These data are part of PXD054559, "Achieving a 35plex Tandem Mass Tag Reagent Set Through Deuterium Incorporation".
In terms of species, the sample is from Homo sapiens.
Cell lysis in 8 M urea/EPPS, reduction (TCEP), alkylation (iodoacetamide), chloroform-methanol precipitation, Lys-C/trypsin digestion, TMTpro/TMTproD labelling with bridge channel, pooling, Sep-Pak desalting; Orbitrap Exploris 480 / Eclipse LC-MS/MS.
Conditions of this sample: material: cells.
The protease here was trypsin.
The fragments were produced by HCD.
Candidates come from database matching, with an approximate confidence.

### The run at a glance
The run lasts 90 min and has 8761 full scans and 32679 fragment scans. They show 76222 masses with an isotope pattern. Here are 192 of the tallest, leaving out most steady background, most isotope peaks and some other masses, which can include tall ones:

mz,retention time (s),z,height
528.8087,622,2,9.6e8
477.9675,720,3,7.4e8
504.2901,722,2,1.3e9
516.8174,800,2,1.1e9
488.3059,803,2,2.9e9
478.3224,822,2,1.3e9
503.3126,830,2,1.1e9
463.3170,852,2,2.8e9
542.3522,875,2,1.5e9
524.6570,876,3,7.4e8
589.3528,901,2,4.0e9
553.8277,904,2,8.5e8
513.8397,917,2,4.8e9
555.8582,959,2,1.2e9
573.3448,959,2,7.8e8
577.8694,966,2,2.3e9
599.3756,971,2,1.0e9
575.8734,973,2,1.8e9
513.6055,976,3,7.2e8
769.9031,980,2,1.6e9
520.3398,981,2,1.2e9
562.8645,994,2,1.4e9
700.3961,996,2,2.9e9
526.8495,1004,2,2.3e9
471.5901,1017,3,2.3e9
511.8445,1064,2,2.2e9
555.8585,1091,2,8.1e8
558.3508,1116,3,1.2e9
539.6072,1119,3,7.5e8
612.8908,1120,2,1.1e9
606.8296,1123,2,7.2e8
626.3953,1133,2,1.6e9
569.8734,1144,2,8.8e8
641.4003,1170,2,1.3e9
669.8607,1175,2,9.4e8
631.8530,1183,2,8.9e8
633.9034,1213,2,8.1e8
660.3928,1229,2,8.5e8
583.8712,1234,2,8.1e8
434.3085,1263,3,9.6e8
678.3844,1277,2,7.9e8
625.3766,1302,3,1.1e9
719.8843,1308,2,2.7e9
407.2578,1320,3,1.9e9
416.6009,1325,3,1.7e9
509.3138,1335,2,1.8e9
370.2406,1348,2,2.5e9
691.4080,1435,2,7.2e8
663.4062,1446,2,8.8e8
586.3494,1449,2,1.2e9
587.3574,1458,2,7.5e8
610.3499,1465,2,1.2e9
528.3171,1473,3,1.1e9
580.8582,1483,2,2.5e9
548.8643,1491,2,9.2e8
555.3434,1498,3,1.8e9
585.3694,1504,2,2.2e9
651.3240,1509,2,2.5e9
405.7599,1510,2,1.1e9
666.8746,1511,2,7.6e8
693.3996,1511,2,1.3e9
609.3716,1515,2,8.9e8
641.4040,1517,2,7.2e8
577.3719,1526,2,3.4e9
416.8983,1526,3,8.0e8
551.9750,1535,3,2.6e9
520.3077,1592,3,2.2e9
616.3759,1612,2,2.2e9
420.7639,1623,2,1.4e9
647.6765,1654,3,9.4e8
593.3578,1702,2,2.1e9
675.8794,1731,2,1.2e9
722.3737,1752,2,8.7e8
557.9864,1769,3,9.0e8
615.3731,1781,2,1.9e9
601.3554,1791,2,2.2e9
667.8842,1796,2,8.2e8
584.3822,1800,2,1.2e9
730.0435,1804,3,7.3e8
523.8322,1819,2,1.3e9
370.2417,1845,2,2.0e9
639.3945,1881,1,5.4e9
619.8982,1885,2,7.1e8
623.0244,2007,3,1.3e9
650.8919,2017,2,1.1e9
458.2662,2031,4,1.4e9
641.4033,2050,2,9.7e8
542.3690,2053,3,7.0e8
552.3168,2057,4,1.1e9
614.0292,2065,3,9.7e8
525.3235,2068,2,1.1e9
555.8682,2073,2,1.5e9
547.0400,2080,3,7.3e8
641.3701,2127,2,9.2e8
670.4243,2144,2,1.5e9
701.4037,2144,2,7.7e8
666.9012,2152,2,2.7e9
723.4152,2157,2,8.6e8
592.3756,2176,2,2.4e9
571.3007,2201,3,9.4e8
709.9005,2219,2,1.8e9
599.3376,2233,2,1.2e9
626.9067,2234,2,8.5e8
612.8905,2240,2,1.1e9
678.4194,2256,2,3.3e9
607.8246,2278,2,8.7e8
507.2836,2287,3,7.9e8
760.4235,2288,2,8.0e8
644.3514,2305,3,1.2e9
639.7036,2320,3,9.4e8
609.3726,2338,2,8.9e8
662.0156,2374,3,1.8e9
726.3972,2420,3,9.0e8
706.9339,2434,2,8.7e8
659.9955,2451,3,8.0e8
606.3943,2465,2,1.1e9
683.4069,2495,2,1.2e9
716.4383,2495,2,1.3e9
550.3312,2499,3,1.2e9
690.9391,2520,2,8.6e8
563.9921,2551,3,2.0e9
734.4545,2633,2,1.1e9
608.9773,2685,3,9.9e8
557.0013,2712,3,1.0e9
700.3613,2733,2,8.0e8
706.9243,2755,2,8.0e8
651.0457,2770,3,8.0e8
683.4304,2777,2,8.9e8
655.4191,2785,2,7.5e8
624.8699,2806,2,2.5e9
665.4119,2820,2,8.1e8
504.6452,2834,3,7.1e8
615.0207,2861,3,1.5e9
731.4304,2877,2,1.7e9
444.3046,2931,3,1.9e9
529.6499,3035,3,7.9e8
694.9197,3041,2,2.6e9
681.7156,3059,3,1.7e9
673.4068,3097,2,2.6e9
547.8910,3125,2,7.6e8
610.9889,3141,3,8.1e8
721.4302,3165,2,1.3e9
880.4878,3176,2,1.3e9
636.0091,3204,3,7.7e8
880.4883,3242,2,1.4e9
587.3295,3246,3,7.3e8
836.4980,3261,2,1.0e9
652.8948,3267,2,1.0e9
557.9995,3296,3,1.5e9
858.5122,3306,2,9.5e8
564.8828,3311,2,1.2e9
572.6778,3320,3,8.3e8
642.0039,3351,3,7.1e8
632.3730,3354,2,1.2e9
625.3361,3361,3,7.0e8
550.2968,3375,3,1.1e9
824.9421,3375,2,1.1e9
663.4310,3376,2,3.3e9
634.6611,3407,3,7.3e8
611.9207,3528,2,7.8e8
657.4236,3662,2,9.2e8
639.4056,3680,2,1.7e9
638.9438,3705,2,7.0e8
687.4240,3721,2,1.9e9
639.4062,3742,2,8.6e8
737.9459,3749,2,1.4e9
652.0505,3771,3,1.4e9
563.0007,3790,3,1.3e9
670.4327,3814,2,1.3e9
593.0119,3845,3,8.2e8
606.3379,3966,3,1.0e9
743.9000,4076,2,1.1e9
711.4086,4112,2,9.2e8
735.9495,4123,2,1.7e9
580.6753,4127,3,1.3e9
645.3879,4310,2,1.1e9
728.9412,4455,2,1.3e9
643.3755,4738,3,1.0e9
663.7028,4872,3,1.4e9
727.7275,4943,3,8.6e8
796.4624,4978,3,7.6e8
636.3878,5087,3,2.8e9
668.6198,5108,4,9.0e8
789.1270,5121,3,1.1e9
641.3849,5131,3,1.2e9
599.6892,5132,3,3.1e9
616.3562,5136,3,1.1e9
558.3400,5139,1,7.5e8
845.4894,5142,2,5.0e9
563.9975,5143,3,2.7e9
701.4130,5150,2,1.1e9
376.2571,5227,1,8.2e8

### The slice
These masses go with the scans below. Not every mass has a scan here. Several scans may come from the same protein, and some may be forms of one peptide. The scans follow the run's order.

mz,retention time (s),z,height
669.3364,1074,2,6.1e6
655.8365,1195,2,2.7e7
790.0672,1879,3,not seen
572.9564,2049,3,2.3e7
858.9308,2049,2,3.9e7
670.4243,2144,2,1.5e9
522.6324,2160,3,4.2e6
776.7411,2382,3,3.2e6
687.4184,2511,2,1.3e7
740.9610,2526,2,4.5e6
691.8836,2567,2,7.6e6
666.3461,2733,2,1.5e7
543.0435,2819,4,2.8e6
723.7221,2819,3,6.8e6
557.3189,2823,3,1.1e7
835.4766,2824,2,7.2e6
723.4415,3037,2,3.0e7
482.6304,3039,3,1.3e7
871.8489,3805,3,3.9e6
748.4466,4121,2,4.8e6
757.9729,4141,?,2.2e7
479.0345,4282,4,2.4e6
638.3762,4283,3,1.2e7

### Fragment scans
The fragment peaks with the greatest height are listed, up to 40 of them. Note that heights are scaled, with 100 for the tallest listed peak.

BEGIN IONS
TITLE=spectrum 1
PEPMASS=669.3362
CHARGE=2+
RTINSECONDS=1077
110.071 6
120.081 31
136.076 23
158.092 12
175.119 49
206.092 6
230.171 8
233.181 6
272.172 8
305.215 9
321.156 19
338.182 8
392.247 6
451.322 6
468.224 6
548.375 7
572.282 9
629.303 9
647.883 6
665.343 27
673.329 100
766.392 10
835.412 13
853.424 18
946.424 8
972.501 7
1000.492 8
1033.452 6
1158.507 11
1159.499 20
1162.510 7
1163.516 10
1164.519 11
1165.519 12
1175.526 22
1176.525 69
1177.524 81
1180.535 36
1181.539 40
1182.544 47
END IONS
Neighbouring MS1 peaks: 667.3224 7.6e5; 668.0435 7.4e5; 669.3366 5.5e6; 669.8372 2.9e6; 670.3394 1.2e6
Assigned peaks:
175.119 y1
338.182 y2
572.282 y4
673.329 y5
946.424 y8
392.247 b1
665.343 b4
766.392 b5
853.424 b6
1000.492 b7
158.092 y1-NH3
321.156 y2-NH3
468.224 y3-NH3
835.412 b6-H2O
972.501 a7
120.081 Imm-F
136.076 Imm-Y
305.215 intact tag
Match: [+304.2071]-SGTDTSFYR 99%

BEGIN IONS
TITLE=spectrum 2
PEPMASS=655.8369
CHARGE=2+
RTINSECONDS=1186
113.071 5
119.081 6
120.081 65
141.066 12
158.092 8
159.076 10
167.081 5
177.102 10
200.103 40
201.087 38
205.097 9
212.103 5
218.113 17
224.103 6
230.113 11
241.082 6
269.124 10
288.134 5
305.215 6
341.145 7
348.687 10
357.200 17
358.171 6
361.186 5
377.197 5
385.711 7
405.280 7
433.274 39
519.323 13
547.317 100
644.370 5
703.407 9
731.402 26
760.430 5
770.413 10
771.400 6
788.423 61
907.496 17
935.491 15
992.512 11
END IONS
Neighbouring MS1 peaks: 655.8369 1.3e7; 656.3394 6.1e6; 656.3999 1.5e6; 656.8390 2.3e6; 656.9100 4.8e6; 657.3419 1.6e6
Assigned peaks:
218.113 y2
433.274 b1
547.317 b2
644.370 b3
731.402 b4
788.423 b5
935.491 b6
992.512 b7
200.103 y2-H2O
201.087 y2-NH3
358.171 y4-H2O
770.413 b5-H2O
771.400 b5-NH3
405.280 a1
519.323 a2
703.407 a4
760.430 a5
907.496 a6
141.066 internal-GT-H2O
159.076 internal-GT
177.102 internal-GF-CO
205.097 internal-GF
212.103 internal-NP
230.113 internal-TQ
120.081 Imm-F
305.215 intact tag
Match: [+304.2071]-QNPSGFGTQA 99%

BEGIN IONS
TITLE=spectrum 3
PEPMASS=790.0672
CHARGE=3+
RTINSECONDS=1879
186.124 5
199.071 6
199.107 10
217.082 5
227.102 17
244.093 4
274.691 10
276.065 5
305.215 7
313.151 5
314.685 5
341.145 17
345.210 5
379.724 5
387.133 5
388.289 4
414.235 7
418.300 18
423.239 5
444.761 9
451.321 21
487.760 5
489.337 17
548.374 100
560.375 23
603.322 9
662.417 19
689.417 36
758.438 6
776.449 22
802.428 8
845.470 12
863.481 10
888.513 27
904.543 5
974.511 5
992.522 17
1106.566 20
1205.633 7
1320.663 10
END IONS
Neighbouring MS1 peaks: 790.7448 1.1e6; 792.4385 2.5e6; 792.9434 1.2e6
Assigned peaks:
451.321 y1
548.374 y2
274.691 y2++
662.417 y3
888.513 y5
444.761 y5++
418.300 b1
489.337 b2
560.375 b3
689.417 b4
776.449 b5
863.481 b6
992.522 b7
1106.566 b8
1205.633 b9
1320.663 b10
758.438 b5-H2O
845.470 b6-H2O
974.511 b7-H2O
199.071 internal-ES-H2O
199.107 internal-PE-CO
217.082 internal-ES
227.102 internal-PE
244.093 internal-EN
276.065 internal-DC[+57.0215]
341.145 internal-PEN
387.133 internal-C[+57.0215]PE
305.215 intact tag
Match: [+304.2071]-IAAESSENVDC[+57.0215]PENPK[+304.2071] 99%

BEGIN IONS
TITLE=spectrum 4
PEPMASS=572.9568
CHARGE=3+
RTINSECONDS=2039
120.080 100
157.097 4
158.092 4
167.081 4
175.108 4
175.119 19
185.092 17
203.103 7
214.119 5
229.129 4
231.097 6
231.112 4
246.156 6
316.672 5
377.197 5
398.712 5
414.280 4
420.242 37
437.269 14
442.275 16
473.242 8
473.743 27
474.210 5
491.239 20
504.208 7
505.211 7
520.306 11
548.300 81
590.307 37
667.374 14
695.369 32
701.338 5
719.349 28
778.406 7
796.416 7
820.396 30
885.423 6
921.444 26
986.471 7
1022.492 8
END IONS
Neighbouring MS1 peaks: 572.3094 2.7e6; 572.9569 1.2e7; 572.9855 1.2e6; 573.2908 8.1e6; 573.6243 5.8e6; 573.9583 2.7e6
Assigned peaks:
175.119 y1
246.156 y2
377.197 y3
491.239 y4
590.307 y5
719.349 y6
820.396 y7
921.444 y8
1022.492 y9
420.242 b1
548.300 b2
695.369 b3
796.416 b4
158.092 y1-NH3
229.129 y2-NH3
474.210 y4-NH3
701.338 y6-H2O
778.406 b4-H2O
520.306 a2
667.374 a3
175.108 internal-TT-CO
185.092 internal-TT-H2O
203.103 internal-TT
214.119 internal-VN
231.097 internal-TE
120.080 Imm-F
Match: [+304.2071]-DQFTTTEVNMAR 99%

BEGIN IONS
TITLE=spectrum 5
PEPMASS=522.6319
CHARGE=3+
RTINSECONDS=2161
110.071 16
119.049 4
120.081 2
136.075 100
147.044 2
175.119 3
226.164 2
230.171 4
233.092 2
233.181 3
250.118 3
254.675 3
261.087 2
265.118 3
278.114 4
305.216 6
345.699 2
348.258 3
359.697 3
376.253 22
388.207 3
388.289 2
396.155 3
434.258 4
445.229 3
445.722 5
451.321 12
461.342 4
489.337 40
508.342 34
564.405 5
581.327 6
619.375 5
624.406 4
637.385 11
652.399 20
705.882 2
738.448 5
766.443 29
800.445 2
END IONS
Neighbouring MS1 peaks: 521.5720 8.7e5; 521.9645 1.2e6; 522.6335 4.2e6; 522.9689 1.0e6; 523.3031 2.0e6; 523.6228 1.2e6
Assigned peaks:
451.321 y1
226.164 y1++
508.342 y2
254.675 y2++
637.385 y3
800.445 y4
376.253 b1
489.337 b2
652.399 b3
766.443 b4
619.375 y3-H2O
348.258 a1
461.342 a2
624.406 a3
738.448 a4
250.118 internal-YN-CO
278.114 internal-YN
136.075 Imm-Y
305.216 intact tag
Match: [+304.2071]-ALYNYEGK[+304.2071] 99%

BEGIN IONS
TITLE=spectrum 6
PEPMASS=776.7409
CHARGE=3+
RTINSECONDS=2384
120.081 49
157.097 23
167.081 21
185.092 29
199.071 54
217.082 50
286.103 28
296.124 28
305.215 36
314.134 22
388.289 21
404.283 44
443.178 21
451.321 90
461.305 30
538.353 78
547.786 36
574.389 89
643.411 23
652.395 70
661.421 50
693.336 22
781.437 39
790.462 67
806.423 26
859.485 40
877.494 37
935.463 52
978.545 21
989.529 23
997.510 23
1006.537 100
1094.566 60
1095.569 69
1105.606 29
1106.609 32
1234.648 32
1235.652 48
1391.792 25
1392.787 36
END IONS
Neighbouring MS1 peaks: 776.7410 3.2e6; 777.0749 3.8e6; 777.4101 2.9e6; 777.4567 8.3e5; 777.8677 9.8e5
Assigned peaks:
451.321 y1
538.353 y2
652.395 y3
781.437 y4
997.510 y6
1094.566 y7
547.786 y7++
404.283 b1
461.305 b2
574.389 b3
661.421 b4
790.462 b5
877.494 b6
1006.537 b7
1105.606 b8
1234.648 b9
643.411 b4-H2O
859.485 b6-H2O
978.545 a7
157.097 internal-PS-CO
167.081 internal-PS-H2O
185.092 internal-PS
199.071 internal-SE-H2O
217.082 internal-SE
296.124 internal-EPS-H2O
314.134 internal-EPS
443.178 internal-EPSE
305.215 intact tag
1095.569 y7 isotope
1106.609 b8 isotope
1235.652 b9 isotope
Match: [+304.2071]-VGLSESEVEPSEENSK[+304.2071] 99%

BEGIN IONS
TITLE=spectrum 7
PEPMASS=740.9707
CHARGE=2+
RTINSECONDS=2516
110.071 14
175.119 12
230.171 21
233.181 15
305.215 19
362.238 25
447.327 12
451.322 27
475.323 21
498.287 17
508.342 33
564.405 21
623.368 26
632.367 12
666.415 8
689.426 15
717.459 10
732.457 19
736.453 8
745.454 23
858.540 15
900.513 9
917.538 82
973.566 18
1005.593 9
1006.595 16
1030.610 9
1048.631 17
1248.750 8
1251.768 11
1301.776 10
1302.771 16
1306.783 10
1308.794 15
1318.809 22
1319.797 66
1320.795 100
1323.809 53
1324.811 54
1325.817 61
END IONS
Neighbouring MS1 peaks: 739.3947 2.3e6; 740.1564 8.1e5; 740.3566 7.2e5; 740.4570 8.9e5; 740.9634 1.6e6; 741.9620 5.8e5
Assigned peaks:
451.322 y1
564.405 y2
689.426 b3
917.538 b5
900.513 b5-NH3
732.457 prec-NH3++
305.215 intact tag
Match: [+304.2071]-IRDIDLK[+304.2071] 90%

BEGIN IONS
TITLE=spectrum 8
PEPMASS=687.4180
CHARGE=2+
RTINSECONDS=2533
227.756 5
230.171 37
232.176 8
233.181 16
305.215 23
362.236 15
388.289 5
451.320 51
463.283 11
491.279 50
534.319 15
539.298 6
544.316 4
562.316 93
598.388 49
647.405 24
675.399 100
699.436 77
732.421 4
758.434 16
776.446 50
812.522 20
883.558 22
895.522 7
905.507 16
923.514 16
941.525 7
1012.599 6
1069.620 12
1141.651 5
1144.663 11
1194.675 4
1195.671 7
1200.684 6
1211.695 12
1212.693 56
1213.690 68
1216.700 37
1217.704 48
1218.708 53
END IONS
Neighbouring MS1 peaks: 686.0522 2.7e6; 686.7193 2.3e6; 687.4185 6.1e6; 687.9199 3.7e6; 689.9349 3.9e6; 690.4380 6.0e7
Assigned peaks:
451.320 y1
598.388 y2
699.436 y3
812.522 y4
883.558 y5
1012.599 y6
362.236 b1
491.279 b2
562.316 b3
675.399 b4
776.446 b5
923.514 b6
758.434 b5-H2O
905.507 b6-H2O
463.283 a2
534.319 a3
647.405 a4
895.522 a6
305.215 intact tag
Match: [+304.2071]-GEAITFK[+304.2071] 99%

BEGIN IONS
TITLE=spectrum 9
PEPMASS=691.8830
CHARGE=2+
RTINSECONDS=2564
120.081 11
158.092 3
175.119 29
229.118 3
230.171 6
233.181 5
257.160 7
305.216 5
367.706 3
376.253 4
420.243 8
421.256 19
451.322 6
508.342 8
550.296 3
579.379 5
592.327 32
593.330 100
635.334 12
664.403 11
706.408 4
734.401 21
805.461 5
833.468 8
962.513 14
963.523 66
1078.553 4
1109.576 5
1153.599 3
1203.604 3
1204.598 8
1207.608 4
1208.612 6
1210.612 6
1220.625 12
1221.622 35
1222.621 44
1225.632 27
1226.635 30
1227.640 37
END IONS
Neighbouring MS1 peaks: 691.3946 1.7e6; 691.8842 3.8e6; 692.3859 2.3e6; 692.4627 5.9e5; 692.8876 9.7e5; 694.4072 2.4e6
Assigned peaks:
175.119 y1
421.256 y3
550.296 y4
805.461 y7
963.523 y9
420.243 b1
635.334 b4
734.401 b5
833.468 b6
962.513 b7
1109.576 b8
158.092 y1-NH3
257.160 y2-NH3
706.408 a5
120.081 Imm-F
305.216 intact tag
Match: [+304.2071]-DGTGVVEFVR 99%

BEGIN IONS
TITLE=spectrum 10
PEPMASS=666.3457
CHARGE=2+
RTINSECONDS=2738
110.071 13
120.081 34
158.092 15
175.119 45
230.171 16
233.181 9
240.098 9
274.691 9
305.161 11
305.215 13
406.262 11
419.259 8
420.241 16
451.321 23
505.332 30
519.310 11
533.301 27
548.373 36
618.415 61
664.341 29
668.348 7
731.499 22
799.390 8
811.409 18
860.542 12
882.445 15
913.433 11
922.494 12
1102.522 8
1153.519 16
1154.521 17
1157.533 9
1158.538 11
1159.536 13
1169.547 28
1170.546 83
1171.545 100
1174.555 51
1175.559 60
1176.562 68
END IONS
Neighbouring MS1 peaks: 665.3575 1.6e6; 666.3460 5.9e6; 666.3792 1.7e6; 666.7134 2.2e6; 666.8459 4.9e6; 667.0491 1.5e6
Assigned peaks:
175.119 y1
668.348 y5
799.390 y6
913.433 y7
419.259 b1
533.301 b2
664.341 b3
811.409 b4
882.445 b5
158.092 y1-NH3
305.161 y2-NH3
120.081 Imm-F
305.215 intact tag
Match: [+304.2071]-NNMFAQFR 99%

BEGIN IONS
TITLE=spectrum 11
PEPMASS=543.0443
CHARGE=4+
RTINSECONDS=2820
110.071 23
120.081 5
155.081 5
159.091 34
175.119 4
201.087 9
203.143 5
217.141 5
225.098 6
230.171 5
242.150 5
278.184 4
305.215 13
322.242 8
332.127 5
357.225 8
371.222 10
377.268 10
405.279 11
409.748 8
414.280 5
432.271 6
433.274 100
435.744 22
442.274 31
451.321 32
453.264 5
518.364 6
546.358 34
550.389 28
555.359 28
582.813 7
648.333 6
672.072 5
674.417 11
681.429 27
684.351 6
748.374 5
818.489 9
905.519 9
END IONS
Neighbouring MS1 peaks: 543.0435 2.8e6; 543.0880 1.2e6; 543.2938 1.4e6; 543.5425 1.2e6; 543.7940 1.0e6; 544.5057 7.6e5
Assigned peaks:
451.321 y1
550.389 y2
681.429 y3
818.489 y4
409.748 y4++
905.519 y5
453.264 y5++
582.813 y7++
648.333 y8++
748.374 y10++
433.274 b1
546.358 b2
674.417 b3
405.279 a1
518.364 a2
201.087 internal-AE
225.098 internal-SH
242.150 internal-LQ
332.127 internal-AEM
110.071 Imm-H
305.215 intact tag
Match: [+304.2071]-QLQAEMMQSHMVK[+304.2071] 99%

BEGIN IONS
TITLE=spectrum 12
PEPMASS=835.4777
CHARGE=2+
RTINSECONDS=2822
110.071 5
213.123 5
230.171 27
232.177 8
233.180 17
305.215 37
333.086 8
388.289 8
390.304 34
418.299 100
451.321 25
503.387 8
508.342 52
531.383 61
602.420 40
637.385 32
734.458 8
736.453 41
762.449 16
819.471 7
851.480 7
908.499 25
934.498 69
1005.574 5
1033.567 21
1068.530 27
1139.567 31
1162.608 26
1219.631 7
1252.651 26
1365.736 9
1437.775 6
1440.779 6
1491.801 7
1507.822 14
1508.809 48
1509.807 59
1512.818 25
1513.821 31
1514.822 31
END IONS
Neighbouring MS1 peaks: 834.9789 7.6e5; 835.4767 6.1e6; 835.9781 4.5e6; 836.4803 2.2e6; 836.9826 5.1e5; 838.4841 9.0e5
Assigned peaks:
451.321 y1
508.342 y2
637.385 y3
736.453 y4
851.480 y5
908.499 y6
1068.530 y7
1139.567 y8
1252.651 y9
418.299 b1
531.383 b2
602.420 b3
762.449 b4
819.471 b5
934.498 b6
1033.567 b7
1162.608 b8
1219.631 b9
390.304 a1
503.387 a2
734.458 a4
1005.574 a7
333.086 internal-C[+57.0215]GD
305.215 intact tag
Match: [+304.2071]-LLAC[+57.0215]GDVEGK[+304.2071] 99%

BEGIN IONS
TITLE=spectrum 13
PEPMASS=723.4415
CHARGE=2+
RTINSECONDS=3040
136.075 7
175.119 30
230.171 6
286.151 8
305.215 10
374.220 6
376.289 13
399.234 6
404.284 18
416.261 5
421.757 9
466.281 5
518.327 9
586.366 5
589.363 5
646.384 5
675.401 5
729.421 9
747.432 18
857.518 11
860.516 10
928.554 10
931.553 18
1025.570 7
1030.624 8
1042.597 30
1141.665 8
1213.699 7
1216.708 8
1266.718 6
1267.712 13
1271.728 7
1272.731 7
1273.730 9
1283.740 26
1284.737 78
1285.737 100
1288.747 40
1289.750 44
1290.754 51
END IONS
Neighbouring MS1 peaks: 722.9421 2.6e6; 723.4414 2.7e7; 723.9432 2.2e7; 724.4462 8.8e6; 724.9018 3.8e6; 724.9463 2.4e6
Assigned peaks:
175.119 y1
416.261 y3
586.366 y5
857.518 y8
928.554 y9
1042.597 y10
404.284 b1
518.327 b2
589.363 b3
646.384 b4
747.432 b5
860.516 b6
931.553 b7
1030.624 b8
286.151 y2-NH3
399.234 y3-NH3
1025.570 y10-NH3
729.421 b5-H2O
376.289 a1
305.215 intact tag
Match: [+304.2071]-VNAGTLAVLQR 99%

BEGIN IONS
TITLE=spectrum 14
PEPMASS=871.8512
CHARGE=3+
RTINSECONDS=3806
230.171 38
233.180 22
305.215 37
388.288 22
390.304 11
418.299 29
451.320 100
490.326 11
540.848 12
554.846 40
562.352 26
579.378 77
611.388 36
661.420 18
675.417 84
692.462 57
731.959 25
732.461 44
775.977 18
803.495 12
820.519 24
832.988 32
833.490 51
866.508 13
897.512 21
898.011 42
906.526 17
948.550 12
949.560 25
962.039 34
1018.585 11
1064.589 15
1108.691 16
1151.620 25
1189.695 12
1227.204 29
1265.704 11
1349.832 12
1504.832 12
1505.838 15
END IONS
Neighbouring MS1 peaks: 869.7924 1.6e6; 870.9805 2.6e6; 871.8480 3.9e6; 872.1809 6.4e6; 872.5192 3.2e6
Assigned peaks:
451.320 y1
579.378 y2
692.462 y3
820.519 y4
949.560 y5
1064.589 y6
1151.620 y7
1505.838 y10
418.299 b1
490.326 b3++
1108.691 b4
554.846 b4++
611.388 b5++
1349.832 b6
675.417 b6++
731.959 b7++
832.988 b9++
897.512 b10++
562.352 y2-NH3
803.495 y4-NH3
390.304 a1
305.215 intact tag
732.461 b7++ isotope
833.490 b9++ isotope
898.011 b10++ isotope
Match: [+304.2071]-LK[+304.2071]EELQLSDEQLQK[+304.2071] 99%

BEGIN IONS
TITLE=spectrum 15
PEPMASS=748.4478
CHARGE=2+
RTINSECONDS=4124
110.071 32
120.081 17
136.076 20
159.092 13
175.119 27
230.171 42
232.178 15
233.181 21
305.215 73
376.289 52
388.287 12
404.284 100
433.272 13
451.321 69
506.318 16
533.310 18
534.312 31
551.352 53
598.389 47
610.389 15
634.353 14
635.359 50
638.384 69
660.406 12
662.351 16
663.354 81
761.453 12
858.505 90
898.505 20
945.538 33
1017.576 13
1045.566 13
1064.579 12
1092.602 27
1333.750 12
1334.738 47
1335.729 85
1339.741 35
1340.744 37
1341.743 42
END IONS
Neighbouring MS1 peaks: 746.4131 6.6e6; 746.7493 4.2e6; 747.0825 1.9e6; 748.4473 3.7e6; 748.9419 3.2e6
Assigned peaks:
451.321 y1
598.389 y2
761.453 y3
858.505 y4
945.538 y5
1092.602 y6
404.284 b1
551.352 b2
638.384 b3
898.505 b5
1045.566 b6
376.289 a1
610.389 a3
1017.576 a6
120.081 Imm-F
136.076 Imm-Y
305.215 intact tag
Match: [+304.2071]-VFSPYFK[+304.2071] 99%

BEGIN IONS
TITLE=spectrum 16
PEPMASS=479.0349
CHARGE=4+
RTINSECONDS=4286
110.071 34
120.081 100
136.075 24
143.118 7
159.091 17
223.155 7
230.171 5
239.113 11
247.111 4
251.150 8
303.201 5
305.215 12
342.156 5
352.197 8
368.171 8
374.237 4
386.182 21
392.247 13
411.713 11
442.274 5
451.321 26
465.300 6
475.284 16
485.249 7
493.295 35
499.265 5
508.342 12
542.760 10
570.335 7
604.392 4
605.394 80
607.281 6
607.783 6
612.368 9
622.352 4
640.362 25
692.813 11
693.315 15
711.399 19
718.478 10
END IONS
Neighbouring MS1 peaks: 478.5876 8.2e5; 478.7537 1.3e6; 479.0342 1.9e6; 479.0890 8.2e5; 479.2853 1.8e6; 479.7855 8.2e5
Assigned peaks:
451.321 y1
508.342 y2
605.394 y3
303.201 y3++
718.478 y4
392.247 b1
493.295 b2
640.362 b3
711.399 b4
475.284 b2-H2O
622.352 b3-H2O
465.300 a2
612.368 a3
223.155 internal-HL-CO
239.113 internal-TH
251.150 internal-HL
352.197 internal-THL
368.171 internal-FTH-H2O
386.182 internal-FTH
485.249 internal-VFTH
499.265 internal-FTHL
110.071 Imm-H
120.081 Imm-F
305.215 intact tag
Match: [+304.2071]-STFAVFTHLPGK[+304.2071] 99%

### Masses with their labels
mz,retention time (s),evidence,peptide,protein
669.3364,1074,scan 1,[+304.2071]-SGTDTSFYR,VWA8
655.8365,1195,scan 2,[+304.2071]-QNPSGFGTQA,GALE
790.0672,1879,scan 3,[+304.2071]-IAAESSENVDC[+57.0215]PENPK[+304.2071],LRRFIP1
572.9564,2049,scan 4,[+304.2071]-DQFTTTEVNMAR,VBP1
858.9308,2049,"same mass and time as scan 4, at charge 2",[+304.2071]-DQFTTTEVNMAR,VBP1
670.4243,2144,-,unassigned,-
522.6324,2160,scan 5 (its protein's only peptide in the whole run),[+304.2071]-ALYNYEGK[+304.2071],SH3RF1 (rests on one peptide)
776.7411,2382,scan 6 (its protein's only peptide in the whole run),[+304.2071]-VGLSESEVEPSEENSK[+304.2071],CGRRF1 (rests on one peptide)
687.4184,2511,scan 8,[+304.2071]-GEAITFK[+304.2071],CERT1
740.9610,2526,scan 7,[+304.2071]-IRDIDLK[+304.2071],SRSF1 (or a close relative)
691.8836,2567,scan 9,[+304.2071]-DGTGVVEFVR,SRSF1
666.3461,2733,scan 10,[+304.2071]-NNMFAQFR,EXOC6B
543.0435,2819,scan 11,[+304.2071]-QLQAEMMQSHMVK[+304.2071],VWA8
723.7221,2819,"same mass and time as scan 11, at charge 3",[+304.2071]-QLQAEMMQSHMVK[+304.2071],VWA8
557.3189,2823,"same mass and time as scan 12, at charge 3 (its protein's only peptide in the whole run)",[+304.2071]-LLAC[+57.0215]GDVEGK[+304.2071],CWF19L1 (rests on one peptide)
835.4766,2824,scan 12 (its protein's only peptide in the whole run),[+304.2071]-LLAC[+57.0215]GDVEGK[+304.2071],CWF19L1 (rests on one peptide)
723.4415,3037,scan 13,[+304.2071]-VNAGTLAVLQR,VWA8
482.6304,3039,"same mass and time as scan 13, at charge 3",[+304.2071]-VNAGTLAVLQR,VWA8
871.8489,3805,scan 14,[+304.2071]-LK[+304.2071]EELQLSDEQLQK[+304.2071],VWA8
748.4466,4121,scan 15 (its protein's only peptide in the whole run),[+304.2071]-VFSPYFK[+304.2071],UBOX5 (rests on one peptide)
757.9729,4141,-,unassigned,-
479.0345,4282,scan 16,[+304.2071]-STFAVFTHLPGK[+304.2071],EXOC6B
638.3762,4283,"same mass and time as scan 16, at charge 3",[+304.2071]-STFAVFTHLPGK[+304.2071],EXOC6B

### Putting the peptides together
- Scans 1, 11, 13 and 14: 4 peptides of von Willebrand factor A domain-containing protein 8 (VWA8, A3KMH1). These scans cover residues 429-441, 519-529, 553-566 and 1395-1403 of its 1905 residues.
- Scans 7 and 9: 2 peptides of Serine/arginine-rich splicing factor 1 (SRSF1, Q07955). These scans cover residues 42-48 and 155-164 of its 248 residues. 1 of the peptides could also come from a close relative.
- Scans 10 and 16: 2 peptides of Exocyst complex component 6B (EXOC6B, Q9Y2D4). These scans cover residues 651-662 and 778-785 of its 811 residues.